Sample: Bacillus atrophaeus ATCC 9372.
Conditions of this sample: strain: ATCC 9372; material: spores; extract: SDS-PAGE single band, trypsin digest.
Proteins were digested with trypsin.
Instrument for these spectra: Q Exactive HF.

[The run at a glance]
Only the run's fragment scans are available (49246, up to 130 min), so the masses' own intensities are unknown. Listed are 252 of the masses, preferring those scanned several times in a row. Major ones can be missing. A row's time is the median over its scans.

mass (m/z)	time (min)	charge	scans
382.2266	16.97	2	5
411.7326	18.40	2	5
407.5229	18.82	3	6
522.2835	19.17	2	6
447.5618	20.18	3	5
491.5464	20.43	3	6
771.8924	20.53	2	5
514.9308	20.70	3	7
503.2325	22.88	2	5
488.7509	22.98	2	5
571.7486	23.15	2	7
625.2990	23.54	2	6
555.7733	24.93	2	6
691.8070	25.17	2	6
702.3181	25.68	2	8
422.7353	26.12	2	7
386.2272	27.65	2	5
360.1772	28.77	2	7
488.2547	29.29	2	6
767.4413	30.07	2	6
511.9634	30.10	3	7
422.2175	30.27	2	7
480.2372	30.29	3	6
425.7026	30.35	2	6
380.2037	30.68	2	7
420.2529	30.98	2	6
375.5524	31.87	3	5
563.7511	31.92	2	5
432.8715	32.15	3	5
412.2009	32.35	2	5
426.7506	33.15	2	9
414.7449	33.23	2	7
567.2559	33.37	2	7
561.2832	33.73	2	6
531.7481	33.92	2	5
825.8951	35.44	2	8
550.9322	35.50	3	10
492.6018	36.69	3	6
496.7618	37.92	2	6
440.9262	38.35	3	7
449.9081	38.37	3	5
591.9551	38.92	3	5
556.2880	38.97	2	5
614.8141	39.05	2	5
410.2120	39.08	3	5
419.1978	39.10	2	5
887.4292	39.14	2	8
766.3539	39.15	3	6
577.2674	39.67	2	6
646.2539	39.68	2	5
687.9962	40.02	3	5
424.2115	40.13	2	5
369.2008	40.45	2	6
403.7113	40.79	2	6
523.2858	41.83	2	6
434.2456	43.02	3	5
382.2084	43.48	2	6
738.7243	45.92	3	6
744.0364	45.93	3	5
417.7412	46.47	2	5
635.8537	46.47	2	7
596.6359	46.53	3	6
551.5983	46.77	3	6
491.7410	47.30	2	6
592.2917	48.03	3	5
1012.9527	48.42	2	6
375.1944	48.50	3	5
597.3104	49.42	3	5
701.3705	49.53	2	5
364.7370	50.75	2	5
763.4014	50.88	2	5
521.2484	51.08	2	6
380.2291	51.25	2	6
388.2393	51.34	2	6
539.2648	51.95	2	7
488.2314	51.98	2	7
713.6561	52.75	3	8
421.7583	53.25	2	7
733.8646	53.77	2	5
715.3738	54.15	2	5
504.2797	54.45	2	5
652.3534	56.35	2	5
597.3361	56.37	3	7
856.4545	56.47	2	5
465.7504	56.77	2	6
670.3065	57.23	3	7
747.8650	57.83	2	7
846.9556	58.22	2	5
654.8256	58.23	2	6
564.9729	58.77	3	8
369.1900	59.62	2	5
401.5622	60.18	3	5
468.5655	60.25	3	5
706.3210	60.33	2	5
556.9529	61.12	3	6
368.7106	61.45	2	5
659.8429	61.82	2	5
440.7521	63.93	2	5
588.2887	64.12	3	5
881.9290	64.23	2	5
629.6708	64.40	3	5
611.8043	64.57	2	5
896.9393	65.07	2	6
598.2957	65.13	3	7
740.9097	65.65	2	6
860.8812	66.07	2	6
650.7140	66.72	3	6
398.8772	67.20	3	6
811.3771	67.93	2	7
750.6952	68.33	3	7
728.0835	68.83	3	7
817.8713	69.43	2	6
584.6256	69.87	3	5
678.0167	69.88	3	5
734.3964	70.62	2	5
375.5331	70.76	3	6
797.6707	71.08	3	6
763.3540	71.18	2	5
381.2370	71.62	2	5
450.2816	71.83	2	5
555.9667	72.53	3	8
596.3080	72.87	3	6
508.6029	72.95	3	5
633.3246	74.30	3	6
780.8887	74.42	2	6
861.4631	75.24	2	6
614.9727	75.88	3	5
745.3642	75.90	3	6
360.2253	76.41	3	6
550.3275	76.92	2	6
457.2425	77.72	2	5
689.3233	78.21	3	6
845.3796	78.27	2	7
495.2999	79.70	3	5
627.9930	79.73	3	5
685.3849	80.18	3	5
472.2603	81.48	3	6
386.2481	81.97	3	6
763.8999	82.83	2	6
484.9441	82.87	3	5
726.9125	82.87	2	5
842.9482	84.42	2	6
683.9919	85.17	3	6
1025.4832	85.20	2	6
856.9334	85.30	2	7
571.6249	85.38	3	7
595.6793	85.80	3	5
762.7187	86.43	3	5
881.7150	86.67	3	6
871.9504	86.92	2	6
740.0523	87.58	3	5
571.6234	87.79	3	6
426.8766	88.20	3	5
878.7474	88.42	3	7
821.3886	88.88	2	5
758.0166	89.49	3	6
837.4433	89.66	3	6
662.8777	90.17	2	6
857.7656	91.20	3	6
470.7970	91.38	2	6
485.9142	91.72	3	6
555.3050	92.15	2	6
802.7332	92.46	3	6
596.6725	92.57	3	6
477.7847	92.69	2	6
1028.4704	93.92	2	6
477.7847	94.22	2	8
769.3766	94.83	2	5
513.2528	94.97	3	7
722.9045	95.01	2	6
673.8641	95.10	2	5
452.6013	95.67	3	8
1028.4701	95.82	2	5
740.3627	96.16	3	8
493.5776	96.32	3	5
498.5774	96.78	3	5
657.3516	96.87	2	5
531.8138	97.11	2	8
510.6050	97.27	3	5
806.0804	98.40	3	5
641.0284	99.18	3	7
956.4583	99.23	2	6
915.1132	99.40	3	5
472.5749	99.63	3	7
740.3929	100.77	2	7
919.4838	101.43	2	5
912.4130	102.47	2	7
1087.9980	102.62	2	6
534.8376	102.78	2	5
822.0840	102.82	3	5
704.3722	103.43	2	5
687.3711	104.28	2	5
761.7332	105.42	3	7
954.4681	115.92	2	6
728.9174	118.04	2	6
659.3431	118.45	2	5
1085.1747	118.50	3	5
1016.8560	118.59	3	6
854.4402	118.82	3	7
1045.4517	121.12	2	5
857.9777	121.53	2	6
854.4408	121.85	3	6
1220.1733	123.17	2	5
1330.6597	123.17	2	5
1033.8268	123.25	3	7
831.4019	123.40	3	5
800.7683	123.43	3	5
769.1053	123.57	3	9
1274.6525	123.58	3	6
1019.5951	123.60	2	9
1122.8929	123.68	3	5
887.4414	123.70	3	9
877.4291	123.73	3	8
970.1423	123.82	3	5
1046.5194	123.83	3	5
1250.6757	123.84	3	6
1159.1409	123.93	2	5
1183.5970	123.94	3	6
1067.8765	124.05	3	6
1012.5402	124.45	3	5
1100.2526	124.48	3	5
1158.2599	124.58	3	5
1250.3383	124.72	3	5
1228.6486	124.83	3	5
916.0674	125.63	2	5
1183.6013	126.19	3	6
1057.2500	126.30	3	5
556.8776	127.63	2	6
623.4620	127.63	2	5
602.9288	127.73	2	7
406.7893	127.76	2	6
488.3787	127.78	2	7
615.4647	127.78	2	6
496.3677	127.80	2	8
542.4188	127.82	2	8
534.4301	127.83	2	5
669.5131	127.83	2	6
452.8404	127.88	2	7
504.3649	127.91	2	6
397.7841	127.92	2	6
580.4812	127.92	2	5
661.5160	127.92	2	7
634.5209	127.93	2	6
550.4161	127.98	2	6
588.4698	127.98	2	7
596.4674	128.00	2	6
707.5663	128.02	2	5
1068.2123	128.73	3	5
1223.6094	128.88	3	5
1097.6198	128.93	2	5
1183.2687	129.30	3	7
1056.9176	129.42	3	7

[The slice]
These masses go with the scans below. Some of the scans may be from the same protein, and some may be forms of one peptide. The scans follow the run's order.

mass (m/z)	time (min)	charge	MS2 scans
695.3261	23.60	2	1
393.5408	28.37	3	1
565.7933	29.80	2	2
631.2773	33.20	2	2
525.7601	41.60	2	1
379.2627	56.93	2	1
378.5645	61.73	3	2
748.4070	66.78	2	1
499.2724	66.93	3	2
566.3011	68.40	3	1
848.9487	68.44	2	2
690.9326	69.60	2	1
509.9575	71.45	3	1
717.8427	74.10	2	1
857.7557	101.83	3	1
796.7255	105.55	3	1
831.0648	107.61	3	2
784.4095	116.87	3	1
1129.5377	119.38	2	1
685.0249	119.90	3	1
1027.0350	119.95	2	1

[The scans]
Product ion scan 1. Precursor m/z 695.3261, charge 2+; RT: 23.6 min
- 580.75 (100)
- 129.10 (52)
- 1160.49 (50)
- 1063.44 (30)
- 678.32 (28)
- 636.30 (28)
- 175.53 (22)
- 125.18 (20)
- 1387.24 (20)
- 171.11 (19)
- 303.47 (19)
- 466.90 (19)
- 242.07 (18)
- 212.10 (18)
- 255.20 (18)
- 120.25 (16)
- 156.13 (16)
Labelled peaks:
| m/z | ion |
|---|---|
| 1063.44 | y9 |
| 1160.49 | y10 |
| 580.75 | y10++ |
Proposed sequence: KTPNEADEMAQR
P(correct): 60%
Protein: DEAD-box ATP-dependent RNA helicase CshB (cshB, A0ABN3ZFP7), if the peptide is right

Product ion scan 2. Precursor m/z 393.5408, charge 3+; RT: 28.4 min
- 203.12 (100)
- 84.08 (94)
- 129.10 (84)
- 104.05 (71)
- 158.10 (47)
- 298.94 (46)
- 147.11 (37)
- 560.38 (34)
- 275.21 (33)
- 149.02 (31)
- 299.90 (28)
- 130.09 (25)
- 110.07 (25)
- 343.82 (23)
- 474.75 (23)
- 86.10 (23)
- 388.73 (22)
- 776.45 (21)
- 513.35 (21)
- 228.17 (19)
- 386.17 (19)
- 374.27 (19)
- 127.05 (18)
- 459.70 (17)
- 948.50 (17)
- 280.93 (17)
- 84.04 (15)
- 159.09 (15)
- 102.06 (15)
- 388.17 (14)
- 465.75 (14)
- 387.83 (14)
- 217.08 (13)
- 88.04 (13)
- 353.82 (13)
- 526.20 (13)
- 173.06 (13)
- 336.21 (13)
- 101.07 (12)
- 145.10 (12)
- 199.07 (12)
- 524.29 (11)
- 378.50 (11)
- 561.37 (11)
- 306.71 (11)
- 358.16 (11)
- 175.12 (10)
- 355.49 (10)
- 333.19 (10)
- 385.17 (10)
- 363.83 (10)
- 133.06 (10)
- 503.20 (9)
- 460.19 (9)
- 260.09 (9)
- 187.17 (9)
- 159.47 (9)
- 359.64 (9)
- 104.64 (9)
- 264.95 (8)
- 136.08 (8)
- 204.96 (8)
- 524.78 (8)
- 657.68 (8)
Labelled peaks:
| m/z | ion |
|---|---|
| 147.11 | y1 |
| 275.21 | y2 |
| 374.27 | y3 |
| 560.38 | y5 |
| 776.45 | y7 |
| 388.73 | y7++ |
| 948.50 | y9 |
| 474.75 | y9++ |
| 524.29 | y10++ |
| 129.10 | y1-H2O |
| 130.09 | y1-NH3 |
| 336.21 | y6-H2O++ |
| 465.75 | y9-H2O++ |
| 203.12 | a2 |
| 260.09 | int. GDS |
| 84.04 | immonium E-H2O |
| 84.08 | immonium K-NH3 |
| 88.04 | immonium D |
| 102.06 | immonium E |
| 104.05 | immonium M |
Proposed sequence: MVGDSESVVKK
P(correct): 99%
Protein: GTP cyclohydrolase 1 type 2 homolog (BATR1942_10895, A0ABM5LZ70)

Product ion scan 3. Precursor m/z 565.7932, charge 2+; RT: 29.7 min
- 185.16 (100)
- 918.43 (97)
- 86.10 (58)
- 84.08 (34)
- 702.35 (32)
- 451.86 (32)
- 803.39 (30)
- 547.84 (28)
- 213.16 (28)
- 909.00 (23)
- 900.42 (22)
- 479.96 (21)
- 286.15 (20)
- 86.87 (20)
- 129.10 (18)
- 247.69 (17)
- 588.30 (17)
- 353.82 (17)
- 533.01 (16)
Labelled peaks:
| m/z | ion |
|---|---|
| 588.30 | y5 |
| 702.35 | y6 |
| 803.39 | y7 |
| 918.43 | y8 |
| 213.16 | b2 |
| 286.15 | y5-NH3++ |
| 900.42 | y8-H2O |
| 185.16 | a2 |
| 86.10 | immonium L/I |
Proposed sequence: VIDTNTPNTR
P(correct): 90%
Protein: Uncharacterized protein (BATR1942_18080, A0ABM5M356)

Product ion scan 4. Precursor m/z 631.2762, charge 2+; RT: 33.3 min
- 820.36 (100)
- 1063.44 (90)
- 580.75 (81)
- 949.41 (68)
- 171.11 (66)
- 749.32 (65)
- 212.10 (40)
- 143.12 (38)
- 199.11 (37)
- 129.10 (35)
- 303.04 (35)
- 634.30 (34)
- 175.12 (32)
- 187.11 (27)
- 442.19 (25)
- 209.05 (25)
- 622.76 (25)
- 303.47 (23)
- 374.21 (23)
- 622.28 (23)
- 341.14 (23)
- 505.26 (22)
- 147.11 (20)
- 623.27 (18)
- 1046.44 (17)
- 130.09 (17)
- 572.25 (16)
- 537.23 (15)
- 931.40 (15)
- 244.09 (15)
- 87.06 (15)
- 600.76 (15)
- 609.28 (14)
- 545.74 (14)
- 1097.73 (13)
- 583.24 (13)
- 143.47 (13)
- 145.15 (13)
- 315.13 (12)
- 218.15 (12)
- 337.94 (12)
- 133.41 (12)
Labelled peaks:
| m/z | ion |
|---|---|
| 175.12 | y1 |
| 374.21 | y3 |
| 505.26 | y4 |
| 634.30 | y5 |
| 749.32 | y6 |
| 820.36 | y7 |
| 949.41 | y8 |
| 1063.44 | y9 |
| 580.75 | y10++ |
| 199.11 | b2 |
| 442.19 | b4 |
| 931.40 | y8-H2O |
| 572.25 | y10-NH3++ |
| 171.11 | a2 |
| 622.76 | p-NH3++ |
| 212.10 | int. PN |
| 244.09 | int. NE |
| 315.13 | int. NEA |
| 341.14 | int. PNE |
| 87.06 | immonium N |
Proposed sequence: TPNEADEMAQR
P(correct): 99%
Protein: DEAD-box ATP-dependent RNA helicase CshB (cshB, A0ABN3ZFP7)

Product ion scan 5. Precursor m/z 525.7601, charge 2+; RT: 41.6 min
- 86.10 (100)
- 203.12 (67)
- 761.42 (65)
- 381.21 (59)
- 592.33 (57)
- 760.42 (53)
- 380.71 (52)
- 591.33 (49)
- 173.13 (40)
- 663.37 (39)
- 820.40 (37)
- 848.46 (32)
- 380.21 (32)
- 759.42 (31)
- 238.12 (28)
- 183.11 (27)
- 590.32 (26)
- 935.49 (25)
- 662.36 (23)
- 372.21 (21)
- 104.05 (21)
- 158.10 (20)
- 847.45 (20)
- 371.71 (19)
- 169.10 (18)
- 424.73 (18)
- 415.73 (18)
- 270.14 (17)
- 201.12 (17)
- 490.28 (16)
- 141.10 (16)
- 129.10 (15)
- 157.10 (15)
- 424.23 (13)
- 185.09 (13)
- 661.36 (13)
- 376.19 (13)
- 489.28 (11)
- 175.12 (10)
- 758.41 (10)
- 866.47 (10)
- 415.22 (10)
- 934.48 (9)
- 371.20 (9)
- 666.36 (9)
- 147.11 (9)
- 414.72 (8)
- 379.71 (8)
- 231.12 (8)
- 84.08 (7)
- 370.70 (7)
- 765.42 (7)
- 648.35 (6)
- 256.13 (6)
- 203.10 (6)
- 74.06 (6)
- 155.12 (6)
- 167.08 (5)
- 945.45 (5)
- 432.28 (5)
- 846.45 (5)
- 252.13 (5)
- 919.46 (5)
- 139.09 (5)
Compared with scan 2, this peptide measures about 128.09 Da lighter. The peaks in common include that scan's y1. Shifted by that mass: that scan's y5 to 432.28 (y4 here), y7 to 648.35 (y6 here), y9 to 820.40 (y8 here).
Labelled peaks:
| m/z | ion |
|---|---|
| 147.11 | y1 |
| 432.28 | y4 |
| 648.35 | y6 |
| 820.40 | y8 |
| 919.46 | y9 |
| 231.12 | b2 |
| 129.10 | y1-H2O |
| 203.12 | a2 |
| 84.08 | immonium K-NH3 |
| 104.05 | immonium M |
Proposed sequence: MVGDSESVVK
P(correct): 90%
Protein: GTP cyclohydrolase 1 type 2 homolog (BATR1942_10895, A0ABM5LZ70)

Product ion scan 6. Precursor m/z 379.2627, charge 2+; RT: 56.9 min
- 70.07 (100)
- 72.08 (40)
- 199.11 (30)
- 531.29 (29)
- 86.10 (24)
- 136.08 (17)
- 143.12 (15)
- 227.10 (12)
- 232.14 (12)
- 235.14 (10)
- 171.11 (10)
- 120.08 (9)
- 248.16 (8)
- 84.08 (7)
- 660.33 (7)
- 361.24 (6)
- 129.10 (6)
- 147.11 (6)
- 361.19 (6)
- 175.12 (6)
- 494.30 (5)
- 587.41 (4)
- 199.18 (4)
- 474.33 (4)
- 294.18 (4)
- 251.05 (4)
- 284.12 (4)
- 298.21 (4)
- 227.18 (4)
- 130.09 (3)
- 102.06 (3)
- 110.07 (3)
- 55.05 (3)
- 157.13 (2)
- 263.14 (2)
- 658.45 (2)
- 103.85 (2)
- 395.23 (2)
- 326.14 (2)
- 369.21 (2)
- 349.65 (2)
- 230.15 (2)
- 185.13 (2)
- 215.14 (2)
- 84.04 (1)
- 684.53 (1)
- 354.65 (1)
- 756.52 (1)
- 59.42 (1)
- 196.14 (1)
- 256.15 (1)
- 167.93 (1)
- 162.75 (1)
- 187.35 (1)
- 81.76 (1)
Labelled peaks:
| m/z | ion |
|---|---|
| 147.11 | y1 |
| 248.16 | y2 |
| 361.24 | y3 |
| 474.33 | y4 |
| 587.41 | y5 |
| 658.45 | y6 |
| 171.11 | b2 |
| 129.10 | y1-H2O |
| 130.09 | y1-NH3 |
| 230.15 | y2-H2O |
| 143.12 | a2 |
| 298.21 | int. AII |
| 72.08 | immonium V |
| 84.08 | immonium K-NH3 |
| 86.10 | immonium L/I |
Proposed sequence: VAIIITK
P(correct): 99%
Protein: Uncharacterized protein (BATR1942_18080, A0ABM5M356)

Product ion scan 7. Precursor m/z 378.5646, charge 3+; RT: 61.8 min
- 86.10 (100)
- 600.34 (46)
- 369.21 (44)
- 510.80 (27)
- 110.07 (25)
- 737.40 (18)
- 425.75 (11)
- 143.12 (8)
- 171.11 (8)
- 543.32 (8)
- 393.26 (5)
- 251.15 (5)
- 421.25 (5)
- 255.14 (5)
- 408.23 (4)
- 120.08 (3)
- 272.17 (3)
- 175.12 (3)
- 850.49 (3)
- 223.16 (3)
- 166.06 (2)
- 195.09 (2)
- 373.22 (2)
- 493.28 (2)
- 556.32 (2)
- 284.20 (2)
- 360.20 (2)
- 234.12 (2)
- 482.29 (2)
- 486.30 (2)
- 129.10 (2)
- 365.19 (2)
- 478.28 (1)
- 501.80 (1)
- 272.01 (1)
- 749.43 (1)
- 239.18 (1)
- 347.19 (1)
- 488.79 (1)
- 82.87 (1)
Labelled peaks:
| m/z | ion |
|---|---|
| 175.12 | y1 |
| 272.17 | y2 |
| 373.22 | y3 |
| 486.30 | y4 |
| 543.32 | y5 |
| 600.34 | y6 |
| 737.40 | y7 |
| 369.21 | y7++ |
| 850.49 | y8 |
| 425.75 | y8++ |
| 482.29 | y9++ |
| 510.80 | y10++ |
| 171.11 | b2 |
| 284.20 | b3 |
| 255.14 | y2-NH3 |
| 360.20 | y7-H2O++ |
| 501.80 | y10-H2O++ |
| 143.12 | a2 |
| 195.09 | int. HG |
| 223.16 | int. LH-CO |
| 251.15 | int. LH |
| 365.19 | int. LHGG |
| 421.25 | int. GLLH |
| 86.10 | immonium L/I |
| 110.07 | immonium H |
Proposed sequence: IGLLHGGLTPR
P(correct): 99%
Protein: DEAD-box ATP-dependent RNA helicase CshB (cshB, A0ABN3ZFP7)

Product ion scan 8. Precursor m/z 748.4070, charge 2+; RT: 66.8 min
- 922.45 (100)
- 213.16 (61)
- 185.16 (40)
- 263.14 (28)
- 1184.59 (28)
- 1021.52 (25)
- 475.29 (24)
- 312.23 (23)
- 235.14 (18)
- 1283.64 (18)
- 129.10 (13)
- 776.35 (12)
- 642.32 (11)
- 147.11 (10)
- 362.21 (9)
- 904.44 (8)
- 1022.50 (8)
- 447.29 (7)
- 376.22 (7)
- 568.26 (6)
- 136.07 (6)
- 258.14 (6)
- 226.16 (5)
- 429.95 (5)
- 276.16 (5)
Labelled peaks:
| m/z | ion |
|---|---|
| 147.11 | y1 |
| 276.16 | y2 |
| 568.26 | y4 |
| 922.45 | y7 |
| 1021.52 | y8 |
| 1184.59 | y9 |
| 1283.64 | y10 |
| 642.32 | y10++ |
| 213.16 | b2 |
| 312.23 | b3 |
| 475.29 | b4 |
| 129.10 | y1-H2O |
| 258.14 | y2-H2O |
| 904.44 | y7-H2O |
| 185.16 | a2 |
| 447.29 | a4 |
| 226.16 | int. PK |
| 235.14 | int. VY-CO |
| 263.14 | int. VY |
| 362.21 | int. VVY |
| 776.35 | int. PKEYEE |
| 136.07 | immonium Y |
Proposed sequence: LVVYVPKEYEEK
P(correct): 99%
Protein: GTP cyclohydrolase 1 type 2 homolog (BATR1942_10895, A0ABM5LZ70)

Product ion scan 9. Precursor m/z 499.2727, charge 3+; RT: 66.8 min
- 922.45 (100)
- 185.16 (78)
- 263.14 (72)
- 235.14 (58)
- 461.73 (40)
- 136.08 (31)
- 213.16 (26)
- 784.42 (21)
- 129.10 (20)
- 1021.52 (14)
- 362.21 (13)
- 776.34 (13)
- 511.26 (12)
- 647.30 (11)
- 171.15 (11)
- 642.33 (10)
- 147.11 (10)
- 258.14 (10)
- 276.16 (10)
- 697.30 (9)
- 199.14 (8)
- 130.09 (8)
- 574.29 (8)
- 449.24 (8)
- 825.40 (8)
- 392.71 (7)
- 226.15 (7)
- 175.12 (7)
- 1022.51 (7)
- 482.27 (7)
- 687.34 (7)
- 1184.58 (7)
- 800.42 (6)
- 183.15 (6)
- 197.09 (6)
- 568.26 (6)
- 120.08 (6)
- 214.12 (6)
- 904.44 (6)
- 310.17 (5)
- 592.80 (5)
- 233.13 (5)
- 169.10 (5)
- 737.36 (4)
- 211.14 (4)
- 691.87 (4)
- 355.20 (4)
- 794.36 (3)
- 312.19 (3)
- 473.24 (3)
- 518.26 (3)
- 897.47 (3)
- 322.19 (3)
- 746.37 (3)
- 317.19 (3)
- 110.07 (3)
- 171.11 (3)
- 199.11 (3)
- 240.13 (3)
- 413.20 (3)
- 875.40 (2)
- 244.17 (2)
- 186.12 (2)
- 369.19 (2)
Same neutral mass as scan 8, at another charge and at about the same time. The peaks in common include that scan's b2, y1, y2, y4, y7, y8, y9 and y10++.
Labelled peaks:
| m/z | ion |
|---|---|
| 147.11 | y1 |
| 276.16 | y2 |
| 568.26 | y4 |
| 697.30 | y5 |
| 825.40 | y6 |
| 413.20 | y6++ |
| 922.45 | y7 |
| 461.73 | y7++ |
| 1021.52 | y8 |
| 511.26 | y8++ |
| 1184.58 | y9 |
| 592.80 | y9++ |
| 642.33 | y10++ |
| 691.87 | y11++ |
| 213.16 | b2 |
| 129.10 | y1-H2O |
| 130.09 | y1-NH3 |
| 258.14 | y2-H2O |
| 904.44 | y7-H2O |
| 185.16 | a2 |
| 171.15 | int. VV-CO |
| 199.14 | int. VV |
| 226.15 | int. PK |
| 235.14 | int. VY-CO |
| 263.14 | int. VY |
| 355.20 | int. PKE |
| 362.21 | int. VVY |
| 518.26 | int. PKEY |
| 647.30 | int. PKEYE |
| 776.34 | int. PKEYEE |
| 136.08 | immonium Y |
Proposed sequence: LVVYVPKEYEEK
P(correct): 99%
Protein: GTP cyclohydrolase 1 type 2 homolog (BATR1942_10895, A0ABM5LZ70)

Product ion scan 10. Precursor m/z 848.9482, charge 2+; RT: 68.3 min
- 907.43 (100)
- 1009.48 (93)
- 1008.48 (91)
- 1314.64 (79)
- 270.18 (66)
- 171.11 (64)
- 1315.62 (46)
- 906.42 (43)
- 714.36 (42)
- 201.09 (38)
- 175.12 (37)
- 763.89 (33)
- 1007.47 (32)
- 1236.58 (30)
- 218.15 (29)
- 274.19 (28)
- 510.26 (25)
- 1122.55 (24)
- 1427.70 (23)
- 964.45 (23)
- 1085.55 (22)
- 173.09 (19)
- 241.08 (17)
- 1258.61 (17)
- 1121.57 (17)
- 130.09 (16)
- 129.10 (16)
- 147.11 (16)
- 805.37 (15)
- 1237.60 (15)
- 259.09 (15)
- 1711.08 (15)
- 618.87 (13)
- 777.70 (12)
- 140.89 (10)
Labelled peaks:
| m/z | ion |
|---|---|
| 147.11 | y1 |
| 218.15 | y2 |
| 510.26 | y4 |
| 1085.55 | y9 |
| 1314.64 | y12 |
| 1427.70 | y13 |
| 714.36 | y13++ |
| 763.89 | y14++ |
| 171.11 | b2 |
| 270.18 | b3 |
| 129.10 | y1-H2O |
| 130.09 | y1-NH3 |
Proposed sequence: VAVLGGDGNKYIYEAK
P(correct): 90%
Protein: GTP cyclohydrolase 1 type 2 homolog (BATR1942_10895, A0ABM5LZ70)

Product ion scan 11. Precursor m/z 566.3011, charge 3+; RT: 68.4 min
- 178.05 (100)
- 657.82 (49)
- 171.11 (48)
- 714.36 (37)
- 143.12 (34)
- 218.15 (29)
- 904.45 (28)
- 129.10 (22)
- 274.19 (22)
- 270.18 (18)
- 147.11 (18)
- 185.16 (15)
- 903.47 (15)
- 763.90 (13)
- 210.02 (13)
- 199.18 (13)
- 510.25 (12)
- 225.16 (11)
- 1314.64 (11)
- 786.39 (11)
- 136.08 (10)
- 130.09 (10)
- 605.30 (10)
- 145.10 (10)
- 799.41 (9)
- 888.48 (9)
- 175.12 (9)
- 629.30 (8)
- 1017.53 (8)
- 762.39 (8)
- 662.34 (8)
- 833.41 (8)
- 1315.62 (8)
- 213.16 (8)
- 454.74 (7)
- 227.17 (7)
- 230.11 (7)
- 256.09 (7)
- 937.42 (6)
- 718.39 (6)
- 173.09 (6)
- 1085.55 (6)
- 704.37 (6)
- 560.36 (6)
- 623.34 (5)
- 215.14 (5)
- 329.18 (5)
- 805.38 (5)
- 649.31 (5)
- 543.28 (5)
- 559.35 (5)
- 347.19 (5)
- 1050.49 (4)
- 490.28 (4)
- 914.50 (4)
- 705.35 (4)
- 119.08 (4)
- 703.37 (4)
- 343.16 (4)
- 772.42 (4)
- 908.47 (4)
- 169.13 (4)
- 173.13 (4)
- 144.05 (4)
The same neutral mass as scan 10, in a different charge state and at about the same time. The peaks in common include scan 10's b3, y1, y2, y4, y9, y12, y13++ and y14++.
Labelled peaks:
| m/z | ion |
|---|---|
| 147.11 | y1 |
| 218.15 | y2 |
| 347.19 | y3 |
| 510.25 | y4 |
| 623.34 | y5 |
| 786.39 | y6 |
| 914.50 | y7 |
| 1085.55 | y9 |
| 543.28 | y9++ |
| 629.30 | y11++ |
| 1314.64 | y12 |
| 657.82 | y12++ |
| 714.36 | y13++ |
| 763.90 | y14++ |
| 799.41 | y15++ |
| 171.11 | b2 |
| 270.18 | b3 |
| 129.10 | y1-H2O |
| 130.09 | y1-NH3 |
| 329.18 | y3-H2O |
| 649.31 | y12-NH3++ |
| 705.35 | y13-H2O++ |
| 143.12 | a2 |
| 185.16 | int. VL-CO |
| 213.16 | int. VL |
| 343.16 | int. LGGD |
| 136.08 | immonium Y |
Proposed sequence: VAVLGGDGNKYIYEAK
P(correct): 99%
Protein: GTP cyclohydrolase 1 type 2 homolog (BATR1942_10895, A0ABM5LZ70)

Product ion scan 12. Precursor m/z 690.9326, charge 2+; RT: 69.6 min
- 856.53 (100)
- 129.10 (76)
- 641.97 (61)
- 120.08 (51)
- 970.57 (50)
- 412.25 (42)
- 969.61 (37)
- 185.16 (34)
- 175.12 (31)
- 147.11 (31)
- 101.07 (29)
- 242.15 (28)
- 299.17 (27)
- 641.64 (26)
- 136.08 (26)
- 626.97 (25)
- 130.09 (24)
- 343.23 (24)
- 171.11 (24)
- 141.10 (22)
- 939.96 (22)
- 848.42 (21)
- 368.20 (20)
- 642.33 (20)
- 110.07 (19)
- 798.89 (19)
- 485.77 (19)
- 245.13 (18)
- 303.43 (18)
Labelled peaks:
| m/z | ion |
|---|---|
| 147.11 | y1 |
| 343.23 | y3 |
| 856.53 | y8 |
| 969.61 | y9 |
| 171.11 | b2 |
| 412.25 | b4 |
| 129.10 | y1-H2O |
| 130.09 | y1-NH3 |
| 299.17 | int. GLQ |
| 101.07 | immonium Q |
Proposed sequence: IGLQIGTLNKPVK
P(correct): 90%
Protein: GTP cyclohydrolase 1 type 2 homolog (BATR1942_10895, A0ABM5LZ70)

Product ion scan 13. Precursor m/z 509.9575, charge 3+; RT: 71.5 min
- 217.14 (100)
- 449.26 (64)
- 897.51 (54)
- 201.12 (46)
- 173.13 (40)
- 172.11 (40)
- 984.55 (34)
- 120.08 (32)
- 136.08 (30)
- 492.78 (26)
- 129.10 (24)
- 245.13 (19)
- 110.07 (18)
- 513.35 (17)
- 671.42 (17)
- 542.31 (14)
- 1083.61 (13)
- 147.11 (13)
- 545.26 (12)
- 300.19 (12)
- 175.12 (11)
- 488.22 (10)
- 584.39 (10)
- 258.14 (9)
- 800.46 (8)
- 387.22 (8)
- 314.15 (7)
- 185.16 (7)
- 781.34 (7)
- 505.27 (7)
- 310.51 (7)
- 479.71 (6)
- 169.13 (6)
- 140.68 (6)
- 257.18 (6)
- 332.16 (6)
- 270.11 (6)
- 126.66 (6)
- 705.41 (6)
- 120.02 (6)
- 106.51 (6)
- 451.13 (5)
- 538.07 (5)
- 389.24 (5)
Labelled peaks:
| m/z | ion |
|---|---|
| 175.12 | y1 |
| 513.35 | y4 |
| 257.18 | y4++ |
| 584.39 | y5 |
| 671.42 | y6 |
| 800.46 | y7 |
| 897.51 | y8 |
| 449.26 | y8++ |
| 984.55 | y9 |
| 492.78 | y9++ |
| 1083.61 | y10 |
| 542.31 | y10++ |
| 245.13 | b2 |
| 332.16 | b3 |
| 314.15 | b3-H2O |
| 217.14 | a2 |
| 173.13 | int. IS-CO |
| 201.12 | int. IS |
| 300.19 | int. SIV |
| 387.22 | int. SIVS |
Proposed sequence: MISIVSPESAPIKR
P(correct): 99%
Protein: Putative regulatory protein BATR1942_05630 (BATR1942_05630, A0ABM5LWC7)

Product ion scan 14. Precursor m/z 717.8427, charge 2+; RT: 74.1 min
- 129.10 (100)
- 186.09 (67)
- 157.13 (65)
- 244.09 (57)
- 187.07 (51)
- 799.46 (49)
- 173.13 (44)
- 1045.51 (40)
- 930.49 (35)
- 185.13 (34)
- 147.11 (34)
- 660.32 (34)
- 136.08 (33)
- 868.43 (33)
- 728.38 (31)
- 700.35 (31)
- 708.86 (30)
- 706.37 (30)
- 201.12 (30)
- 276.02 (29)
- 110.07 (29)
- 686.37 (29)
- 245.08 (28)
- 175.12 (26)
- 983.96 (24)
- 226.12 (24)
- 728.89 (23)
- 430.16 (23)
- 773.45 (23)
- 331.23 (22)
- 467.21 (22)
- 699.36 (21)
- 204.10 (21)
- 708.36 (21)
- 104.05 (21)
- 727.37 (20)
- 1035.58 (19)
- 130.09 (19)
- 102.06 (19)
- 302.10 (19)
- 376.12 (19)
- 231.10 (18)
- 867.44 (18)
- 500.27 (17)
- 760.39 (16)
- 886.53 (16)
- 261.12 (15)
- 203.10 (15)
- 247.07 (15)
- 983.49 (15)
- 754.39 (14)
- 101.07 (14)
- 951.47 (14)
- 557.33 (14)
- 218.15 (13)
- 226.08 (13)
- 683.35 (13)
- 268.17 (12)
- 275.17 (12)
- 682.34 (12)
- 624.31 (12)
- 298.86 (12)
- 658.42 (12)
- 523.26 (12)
Labelled peaks:
| m/z | ion |
|---|---|
| 204.10 | y2 |
| 261.12 | y3 |
| 201.12 | b2 |
| 557.33 | b5 |
| 686.37 | b6 |
| 799.46 | b7 |
| 930.49 | b8 |
| 1045.51 | b9 |
| 523.26 | b9++ |
| 186.09 | y2-H2O |
| 187.07 | y2-NH3 |
| 244.09 | y3-NH3 |
| 173.13 | a2 |
| 302.10 | int. DEG |
| 376.12 | int. MDE |
| 430.16 | int. DEGQ |
| 500.27 | int. KEEI |
| 101.07 | immonium Q |
| 102.06 | immonium E |
| 104.05 | immonium M |
Proposed sequence: LSVKEEIMDEGQG
P(correct): 99%
Protein: Putative regulatory protein BATR1942_05630 (BATR1942_05630, A0ABM5LWC7)

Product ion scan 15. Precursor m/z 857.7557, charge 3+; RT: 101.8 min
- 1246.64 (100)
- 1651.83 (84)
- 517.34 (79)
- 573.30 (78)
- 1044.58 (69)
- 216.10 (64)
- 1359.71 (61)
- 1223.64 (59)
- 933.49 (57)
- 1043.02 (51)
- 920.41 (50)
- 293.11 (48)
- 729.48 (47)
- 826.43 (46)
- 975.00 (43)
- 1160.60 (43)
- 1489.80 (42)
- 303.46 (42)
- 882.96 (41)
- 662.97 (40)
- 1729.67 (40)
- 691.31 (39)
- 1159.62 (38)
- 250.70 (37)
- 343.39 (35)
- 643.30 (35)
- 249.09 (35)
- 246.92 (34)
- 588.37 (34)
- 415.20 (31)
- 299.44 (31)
Labelled peaks:
| m/z | ion |
|---|---|
| 517.34 | y4 |
| 729.48 | y6 |
| 1044.58 | y9 |
| 1159.62 | y10 |
| 1246.64 | y11 |
| 1359.71 | y12 |
| 1651.83 | y14 |
| 826.43 | y14++ |
| 882.96 | y15++ |
| 933.49 | y16++ |
| 216.10 | b3 |
| 920.41 | b10 |
| 249.09 | int. M(ox)T |
| 293.11 | int. YE |
Proposed sequence: AGSSGQAM(ox)TIYELSDEDALVKLEK
P(correct): 90%
Protein: DEAD-box ATP-dependent RNA helicase CshB (cshB, A0ABN3ZFP7)

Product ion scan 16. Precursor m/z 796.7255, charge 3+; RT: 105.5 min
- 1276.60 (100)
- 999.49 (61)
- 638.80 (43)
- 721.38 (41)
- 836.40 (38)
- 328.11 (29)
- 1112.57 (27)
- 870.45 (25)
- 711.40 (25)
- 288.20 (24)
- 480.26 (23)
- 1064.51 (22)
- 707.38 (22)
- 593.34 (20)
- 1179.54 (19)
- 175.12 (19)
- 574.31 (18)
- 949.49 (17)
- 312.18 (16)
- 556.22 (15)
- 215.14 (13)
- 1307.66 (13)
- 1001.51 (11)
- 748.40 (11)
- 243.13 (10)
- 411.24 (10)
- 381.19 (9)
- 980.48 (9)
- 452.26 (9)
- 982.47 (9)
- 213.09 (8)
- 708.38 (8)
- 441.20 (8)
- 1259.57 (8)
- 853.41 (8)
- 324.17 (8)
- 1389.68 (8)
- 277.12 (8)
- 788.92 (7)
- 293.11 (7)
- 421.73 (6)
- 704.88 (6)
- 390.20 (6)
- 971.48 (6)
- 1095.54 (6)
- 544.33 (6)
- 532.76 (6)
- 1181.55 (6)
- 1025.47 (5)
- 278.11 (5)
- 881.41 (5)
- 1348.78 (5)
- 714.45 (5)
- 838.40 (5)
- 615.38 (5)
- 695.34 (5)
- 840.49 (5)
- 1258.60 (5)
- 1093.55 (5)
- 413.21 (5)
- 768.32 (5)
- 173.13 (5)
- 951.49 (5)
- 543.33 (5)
Labelled peaks:
| m/z | ion |
|---|---|
| 175.12 | y1 |
| 312.18 | y2 |
| 411.24 | y3 |
| 574.31 | y4 |
| 721.38 | y5 |
| 836.40 | y6 |
| 949.49 | y7 |
| 1064.51 | y8 |
| 532.76 | y8++ |
| 1179.54 | y9 |
| 1276.60 | y10 |
| 638.80 | y10++ |
| 1389.68 | y11 |
| 695.34 | y11++ |
| 381.19 | b4 |
| 480.26 | b5 |
| 593.34 | b6 |
| 707.38 | b7 |
| 870.45 | b8 |
| 999.49 | b9 |
| 1112.57 | b10 |
| 1258.60 | y10-H2O |
| 1259.57 | y10-NH3 |
| 853.41 | b8-NH3 |
| 982.47 | b9-NH3 |
| 1095.54 | b10-NH3 |
| 452.26 | a5 |
| 213.09 | int. PD |
| 215.14 | int. EL-CO |
| 243.13 | int. EL |
| 278.11 | int. NY |
| 293.11 | int. YE |
| 324.17 | int. VSH |
| 328.11 | int. PDD |
| 441.20 | int. LPDD |
| 556.22 | int. PDDLD |
Proposed sequence: GVSHVINYELPDDLDFYVHR
P(correct): 99%
Protein: DEAD-box ATP-dependent RNA helicase CshB (cshB, A0ABN3ZFP7)

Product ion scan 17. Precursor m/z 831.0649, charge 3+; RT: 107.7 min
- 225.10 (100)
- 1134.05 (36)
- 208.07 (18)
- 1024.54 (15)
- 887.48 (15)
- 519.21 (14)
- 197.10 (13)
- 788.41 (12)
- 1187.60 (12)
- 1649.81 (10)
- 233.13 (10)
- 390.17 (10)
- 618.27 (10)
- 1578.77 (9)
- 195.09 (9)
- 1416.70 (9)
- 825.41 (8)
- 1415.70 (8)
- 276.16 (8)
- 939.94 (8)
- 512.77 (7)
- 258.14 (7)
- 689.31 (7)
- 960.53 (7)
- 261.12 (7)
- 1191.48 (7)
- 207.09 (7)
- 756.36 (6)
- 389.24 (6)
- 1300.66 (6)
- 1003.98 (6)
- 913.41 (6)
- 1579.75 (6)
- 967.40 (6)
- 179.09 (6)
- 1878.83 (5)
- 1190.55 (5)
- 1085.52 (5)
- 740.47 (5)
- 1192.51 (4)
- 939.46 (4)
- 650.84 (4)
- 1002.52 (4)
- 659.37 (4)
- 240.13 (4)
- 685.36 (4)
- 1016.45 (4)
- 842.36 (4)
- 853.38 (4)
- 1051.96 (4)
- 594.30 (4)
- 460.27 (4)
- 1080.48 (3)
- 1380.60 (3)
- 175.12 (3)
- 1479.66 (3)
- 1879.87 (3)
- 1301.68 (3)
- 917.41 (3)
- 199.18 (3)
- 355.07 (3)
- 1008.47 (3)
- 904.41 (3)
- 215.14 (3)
Labelled peaks:
| m/z | ion |
|---|---|
| 276.16 | y2 |
| 389.24 | y3 |
| 460.27 | y4 |
| 659.37 | y6 |
| 788.41 | y7 |
| 887.48 | y8 |
| 1024.54 | y9 |
| 512.77 | y9++ |
| 1187.60 | y10 |
| 594.30 | y10++ |
| 650.84 | y11++ |
| 1415.70 | y12 |
| 1578.77 | y13 |
| 1649.81 | y14 |
| 825.41 | y14++ |
| 939.46 | y16++ |
| 1003.98 | y17++ |
| 1085.52 | y18++ |
| 1134.05 | y19++ |
| 756.36 | y19+++ |
| 225.10 | b2 |
| 842.36 | b7 |
| 913.41 | b8 |
| 1191.48 | b10 |
| 1016.45 | b17++ |
| 1051.96 | b18++ |
| 258.14 | y2-H2O |
| 207.09 | b2-H2O |
| 197.10 | a2 |
| 233.13 | int. PY-CO |
| 261.12 | int. PY |
| 519.21 | int. PYEE |
| 618.27 | int. PYEEV |
| 689.31 | int. PYEEVA |
| 1416.70 | y12 13C |
Proposed sequence: SHPYEEVAYDIYHVEQAAIEK
P(correct): 99%
Protein: GTP cyclohydrolase 1 type 2 homolog (BATR1942_10895, A0ABM5LZ70)

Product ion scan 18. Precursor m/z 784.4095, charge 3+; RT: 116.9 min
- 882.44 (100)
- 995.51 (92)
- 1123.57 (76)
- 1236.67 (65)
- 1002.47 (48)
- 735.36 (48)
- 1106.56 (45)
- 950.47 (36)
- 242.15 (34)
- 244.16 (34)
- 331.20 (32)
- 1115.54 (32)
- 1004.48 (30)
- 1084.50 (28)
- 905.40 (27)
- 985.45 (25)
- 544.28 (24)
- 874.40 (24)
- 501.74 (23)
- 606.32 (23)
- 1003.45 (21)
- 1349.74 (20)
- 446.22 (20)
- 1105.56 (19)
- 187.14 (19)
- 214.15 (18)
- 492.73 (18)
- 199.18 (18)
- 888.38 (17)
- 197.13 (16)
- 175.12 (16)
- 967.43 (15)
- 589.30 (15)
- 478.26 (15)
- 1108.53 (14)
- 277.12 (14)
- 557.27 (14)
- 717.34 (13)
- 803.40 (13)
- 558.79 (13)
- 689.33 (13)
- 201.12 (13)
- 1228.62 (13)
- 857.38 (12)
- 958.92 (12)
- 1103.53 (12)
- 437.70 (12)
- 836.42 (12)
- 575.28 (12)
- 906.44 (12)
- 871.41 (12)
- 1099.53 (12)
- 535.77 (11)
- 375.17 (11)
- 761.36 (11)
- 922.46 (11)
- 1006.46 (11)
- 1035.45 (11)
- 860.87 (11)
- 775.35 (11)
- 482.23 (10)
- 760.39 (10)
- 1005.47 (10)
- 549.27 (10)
Labelled peaks:
| m/z | ion |
|---|---|
| 244.16 | y2 |
| 331.20 | y3 |
| 478.26 | y4 |
| 606.32 | y5 |
| 735.36 | y6 |
| 882.44 | y7 |
| 995.51 | y8 |
| 1123.57 | y9 |
| 1236.67 | y10 |
| 1349.74 | y11 |
| 375.17 | b3 |
| 575.28 | b5 |
| 689.33 | b6 |
| 874.40 | b8 |
| 437.70 | b8++ |
| 1002.47 | b9 |
| 501.74 | b9++ |
| 1115.54 | b10 |
| 1228.62 | b11 |
| 589.30 | y5-NH3 |
| 717.34 | y6-H2O |
| 1105.56 | y9-H2O |
| 1106.56 | y9-NH3 |
| 557.27 | b5-H2O |
| 857.38 | b8-NH3 |
| 985.45 | b9-NH3 |
| 492.73 | b9-H2O++ |
| 549.27 | b10-H2O++ |
| 201.12 | int. TV |
| 214.15 | int. QI-CO |
| 242.15 | int. QI |
| 277.12 | int. FE |
Proposed sequence: MDKTVNGQQIIQLFEQFSPK
P(correct): 99%
Protein: GTP cyclohydrolase 1 type 2 homolog (BATR1942_10895, A0ABM5LZ70)

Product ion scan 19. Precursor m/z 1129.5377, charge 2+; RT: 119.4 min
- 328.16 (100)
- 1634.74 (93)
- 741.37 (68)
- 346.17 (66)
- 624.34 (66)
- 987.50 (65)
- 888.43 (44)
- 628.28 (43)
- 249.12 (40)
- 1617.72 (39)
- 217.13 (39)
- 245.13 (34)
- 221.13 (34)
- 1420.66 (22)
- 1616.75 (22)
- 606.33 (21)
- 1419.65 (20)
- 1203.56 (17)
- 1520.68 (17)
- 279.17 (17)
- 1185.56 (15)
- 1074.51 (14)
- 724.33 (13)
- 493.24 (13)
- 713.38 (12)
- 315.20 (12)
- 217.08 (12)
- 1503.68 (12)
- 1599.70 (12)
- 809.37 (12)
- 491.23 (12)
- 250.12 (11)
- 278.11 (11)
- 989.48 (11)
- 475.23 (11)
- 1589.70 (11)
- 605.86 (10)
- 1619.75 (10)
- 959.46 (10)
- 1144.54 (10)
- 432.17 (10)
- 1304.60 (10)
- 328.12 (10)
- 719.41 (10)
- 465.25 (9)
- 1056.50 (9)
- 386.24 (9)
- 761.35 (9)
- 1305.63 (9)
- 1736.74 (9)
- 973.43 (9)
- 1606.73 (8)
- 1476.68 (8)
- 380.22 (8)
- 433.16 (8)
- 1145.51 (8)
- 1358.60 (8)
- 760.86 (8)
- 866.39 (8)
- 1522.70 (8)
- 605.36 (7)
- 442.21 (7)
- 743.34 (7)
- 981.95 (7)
Labelled peaks:
| m/z | ion |
|---|---|
| 279.17 | y2 |
| 380.22 | y3 |
| 624.34 | y5 |
| 278.11 | b2 |
| 491.23 | b4 |
| 628.28 | b5 |
| 741.37 | b6 |
| 888.43 | b7 |
| 987.50 | b8 |
| 1203.56 | b10 |
| 1419.65 | b12 |
| 1520.68 | b13 |
| 760.86 | b13++ |
| 1634.74 | b14 |
| 866.39 | b15++ |
| 606.33 | y5-H2O |
| 724.33 | b6-NH3 |
| 1185.56 | b10-H2O |
| 1503.68 | b13-NH3 |
| 1616.75 | b14-H2O |
| 1617.72 | b14-NH3 |
| 809.37 | b14-NH3++ |
| 981.95 | b17-NH3++ |
| 250.12 | a2 |
| 217.08 | int. SE |
| 217.13 | int. PF-CO |
| 221.13 | int. FT-CO |
| 245.13 | int. PF |
| 249.12 | int. FT |
| 328.16 | int. PFT-H2O |
| 346.17 | int. PFT |
| 432.17 | int. TDTN |
| 493.24 | int. PFTF |
| 1420.66 | b12 13C |
Proposed sequence: NYNVHIFVSETDTNPFTFL
P(correct): 99%
Protein: GTP cyclohydrolase 1 type 2 homolog (BATR1942_10895, A0ABM5LZ70)

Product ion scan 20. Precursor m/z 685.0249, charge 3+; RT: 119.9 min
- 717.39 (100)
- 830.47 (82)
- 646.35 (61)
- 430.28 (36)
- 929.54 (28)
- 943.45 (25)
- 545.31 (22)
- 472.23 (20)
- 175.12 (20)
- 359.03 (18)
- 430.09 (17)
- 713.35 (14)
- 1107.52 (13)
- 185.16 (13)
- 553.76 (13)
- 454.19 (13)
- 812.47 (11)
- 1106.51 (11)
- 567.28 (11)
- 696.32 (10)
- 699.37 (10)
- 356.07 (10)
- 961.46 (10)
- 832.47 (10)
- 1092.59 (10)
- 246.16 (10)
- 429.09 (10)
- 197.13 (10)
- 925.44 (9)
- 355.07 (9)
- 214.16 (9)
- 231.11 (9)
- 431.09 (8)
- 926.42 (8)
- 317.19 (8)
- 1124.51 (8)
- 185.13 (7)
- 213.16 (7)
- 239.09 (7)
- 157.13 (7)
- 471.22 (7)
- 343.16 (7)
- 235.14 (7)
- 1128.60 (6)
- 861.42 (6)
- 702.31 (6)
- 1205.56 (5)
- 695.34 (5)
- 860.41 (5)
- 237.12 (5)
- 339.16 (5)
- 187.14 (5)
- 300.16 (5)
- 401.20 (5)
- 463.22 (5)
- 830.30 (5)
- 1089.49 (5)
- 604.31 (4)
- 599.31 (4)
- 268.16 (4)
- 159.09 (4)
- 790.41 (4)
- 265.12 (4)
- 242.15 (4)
Labelled peaks:
| m/z | ion |
|---|---|
| 175.12 | y1 |
| 246.16 | y2 |
| 317.19 | y3 |
| 430.28 | y4 |
| 545.31 | y5 |
| 646.35 | y6 |
| 717.39 | y7 |
| 830.47 | y8 |
| 929.54 | y9 |
| 242.15 | b2 |
| 471.22 | b4 |
| 713.35 | b6 |
| 860.41 | b7 |
| 961.46 | b8 |
| 1124.51 | b9 |
| 699.37 | y7-H2O |
| 339.16 | b3-NH3 |
| 454.19 | b4-NH3 |
| 567.28 | b5-NH3 |
| 695.34 | b6-H2O |
| 696.32 | b6-NH3 |
| 943.45 | b8-H2O |
| 1106.51 | b9-H2O |
| 214.16 | a2 |
| 157.13 | int. IA-CO |
| 185.13 | int. IA |
| 185.16 | int. VI-CO |
| 213.16 | int. VI |
| 237.12 | int. TY-CO |
| 265.12 | int. TY |
| 343.16 | int. IND |
| 401.20 | int. IATD |
| 1107.52 | b9-H2O 13C |
Proposed sequence: QINDLEFTYVIATDLAAR
P(correct): 99%
Protein: DEAD-box ATP-dependent RNA helicase CshB (cshB, A0ABN3ZFP7)

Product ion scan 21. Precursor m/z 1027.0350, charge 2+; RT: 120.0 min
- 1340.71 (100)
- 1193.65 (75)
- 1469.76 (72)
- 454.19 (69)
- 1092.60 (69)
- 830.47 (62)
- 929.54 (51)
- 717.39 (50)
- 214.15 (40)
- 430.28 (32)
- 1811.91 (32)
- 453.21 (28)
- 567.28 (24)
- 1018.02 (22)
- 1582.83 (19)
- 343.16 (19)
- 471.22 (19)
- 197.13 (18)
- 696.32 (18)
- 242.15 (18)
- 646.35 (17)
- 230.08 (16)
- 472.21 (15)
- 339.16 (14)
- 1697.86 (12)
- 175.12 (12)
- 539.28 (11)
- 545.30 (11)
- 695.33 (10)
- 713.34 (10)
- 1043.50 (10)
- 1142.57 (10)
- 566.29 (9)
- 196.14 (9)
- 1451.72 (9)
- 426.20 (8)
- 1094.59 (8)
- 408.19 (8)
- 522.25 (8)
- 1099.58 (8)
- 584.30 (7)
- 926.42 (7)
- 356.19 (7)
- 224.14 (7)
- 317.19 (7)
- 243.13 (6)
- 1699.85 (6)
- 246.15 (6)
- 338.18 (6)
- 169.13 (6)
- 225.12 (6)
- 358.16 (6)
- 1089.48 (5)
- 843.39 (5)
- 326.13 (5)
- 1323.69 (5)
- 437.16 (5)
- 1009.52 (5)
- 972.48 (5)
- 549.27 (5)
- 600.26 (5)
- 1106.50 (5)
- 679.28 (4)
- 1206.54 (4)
Same neutral mass as scan 20, in a different charge state and at about the same time. The peaks in common include scan 20's y2, y3, y4, y5, y6, y7, y8 and y9.
Labelled peaks:
| m/z | ion |
|---|---|
| 175.12 | y1 |
| 246.15 | y2 |
| 317.19 | y3 |
| 430.28 | y4 |
| 545.30 | y5 |
| 646.35 | y6 |
| 717.39 | y7 |
| 830.47 | y8 |
| 929.54 | y9 |
| 1092.60 | y10 |
| 1193.65 | y11 |
| 1340.71 | y12 |
| 1469.76 | y13 |
| 1582.83 | y14 |
| 1697.86 | y15 |
| 1811.91 | y16 |
| 242.15 | b2 |
| 356.19 | b3 |
| 471.22 | b4 |
| 584.30 | b5 |
| 713.34 | b6 |
| 1323.69 | y12-NH3 |
| 224.14 | b2-H2O |
| 225.12 | b2-NH3 |
| 338.18 | b3-H2O |
| 339.16 | b3-NH3 |
| 453.21 | b4-H2O |
| 454.19 | b4-NH3 |
| 566.29 | b5-H2O |
| 567.28 | b5-NH3 |
| 695.33 | b6-H2O |
| 696.32 | b6-NH3 |
| 843.39 | b7-NH3 |
| 1106.50 | b9-H2O |
| 214.15 | a2 |
| 1018.02 | p-H2O++ |
| 230.08 | int. ND |
| 243.13 | int. LE |
| 343.16 | int. IND |
| 358.16 | int. DLE |
| 472.21 | int. NDLE |
Proposed sequence: QINDLEFTYVIATDLAAR
P(correct): 99%
Protein: DEAD-box ATP-dependent RNA helicase CshB (cshB, A0ABN3ZFP7)

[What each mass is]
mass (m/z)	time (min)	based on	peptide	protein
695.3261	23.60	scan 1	KTPNEADEMAQR (uncertain)	cshB, if the peptide is right
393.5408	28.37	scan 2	MVGDSESVVKK	GTP cyclohydrolase 1 type 2 homolog (A0ABM5LZ70)
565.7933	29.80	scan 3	VIDTNTPNTR	Uncharacterized protein (A0ABM5M356)
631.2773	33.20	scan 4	TPNEADEMAQR	cshB
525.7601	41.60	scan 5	MVGDSESVVK	GTP cyclohydrolase 1 type 2 homolog (A0ABM5LZ70)
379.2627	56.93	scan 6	VAIIITK	Uncharacterized protein (A0ABM5M356)
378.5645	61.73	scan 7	IGLLHGGLTPR	cshB
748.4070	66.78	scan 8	LVVYVPKEYEEK	GTP cyclohydrolase 1 type 2 homolog (A0ABM5LZ70)
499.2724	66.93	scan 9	LVVYVPKEYEEK	GTP cyclohydrolase 1 type 2 homolog (A0ABM5LZ70)
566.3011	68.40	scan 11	VAVLGGDGNKYIYEAK	GTP cyclohydrolase 1 type 2 homolog (A0ABM5LZ70)
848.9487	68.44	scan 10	VAVLGGDGNKYIYEAK	GTP cyclohydrolase 1 type 2 homolog (A0ABM5LZ70)
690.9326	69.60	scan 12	IGLQIGTLNKPVK	GTP cyclohydrolase 1 type 2 homolog (A0ABM5LZ70)
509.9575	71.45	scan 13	MISIVSPESAPIKR	Putative regulatory protein BATR1942_05630 (A0ABM5LWC7)
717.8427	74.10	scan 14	LSVKEEIMDEGQG	Putative regulatory protein BATR1942_05630 (A0ABM5LWC7)
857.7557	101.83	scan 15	AGSSGQAM(ox)TIYELSDEDALVKLEK	cshB
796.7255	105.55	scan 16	GVSHVINYELPDDLDFYVHR	cshB
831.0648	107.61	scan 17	SHPYEEVAYDIYHVEQAAIEK	GTP cyclohydrolase 1 type 2 homolog (A0ABM5LZ70)
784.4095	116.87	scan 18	MDKTVNGQQIIQLFEQFSPK	GTP cyclohydrolase 1 type 2 homolog (A0ABM5LZ70)
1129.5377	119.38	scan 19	NYNVHIFVSETDTNPFTFL	GTP cyclohydrolase 1 type 2 homolog (A0ABM5LZ70)
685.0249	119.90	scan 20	QINDLEFTYVIATDLAAR	cshB
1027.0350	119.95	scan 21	QINDLEFTYVIATDLAAR	cshB

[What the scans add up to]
- Scans 2, 5, 8, 9, 10, 11, 12, 17, 18 and 19: 8 peptides of GTP cyclohydrolase 1 type 2 homolog (BATR1942_10895, A0ABM5LZ70). These scans cover residues 1-20, 29-41, 140-151, 223-243, 275-301 and 355-373 of its 373 residues.
- Scans 3 and 6: 2 peptides of Uncharacterized protein (BATR1942_18080, A0ABM5M356). These scans cover residues 126-132 and 204-213 of its 223 residues.
- Scans 4, 7, 15, 16, 20 and 21: 5 peptides of DEAD-box ATP-dependent RNA helicase CshB (cshB, A0ABN3ZFP7). These scans cover residues 272-282, 290-307, 313-332, 339-362 and 392-402 of its 438 residues. Scan 1 may belong here too.
- Scans 13 and 14: 2 peptides of Putative regulatory protein BATR1942_05630 (BATR1942_05630, A0ABM5LWC7). These scans cover residues 19-32 and 77-89 of its 89 residues.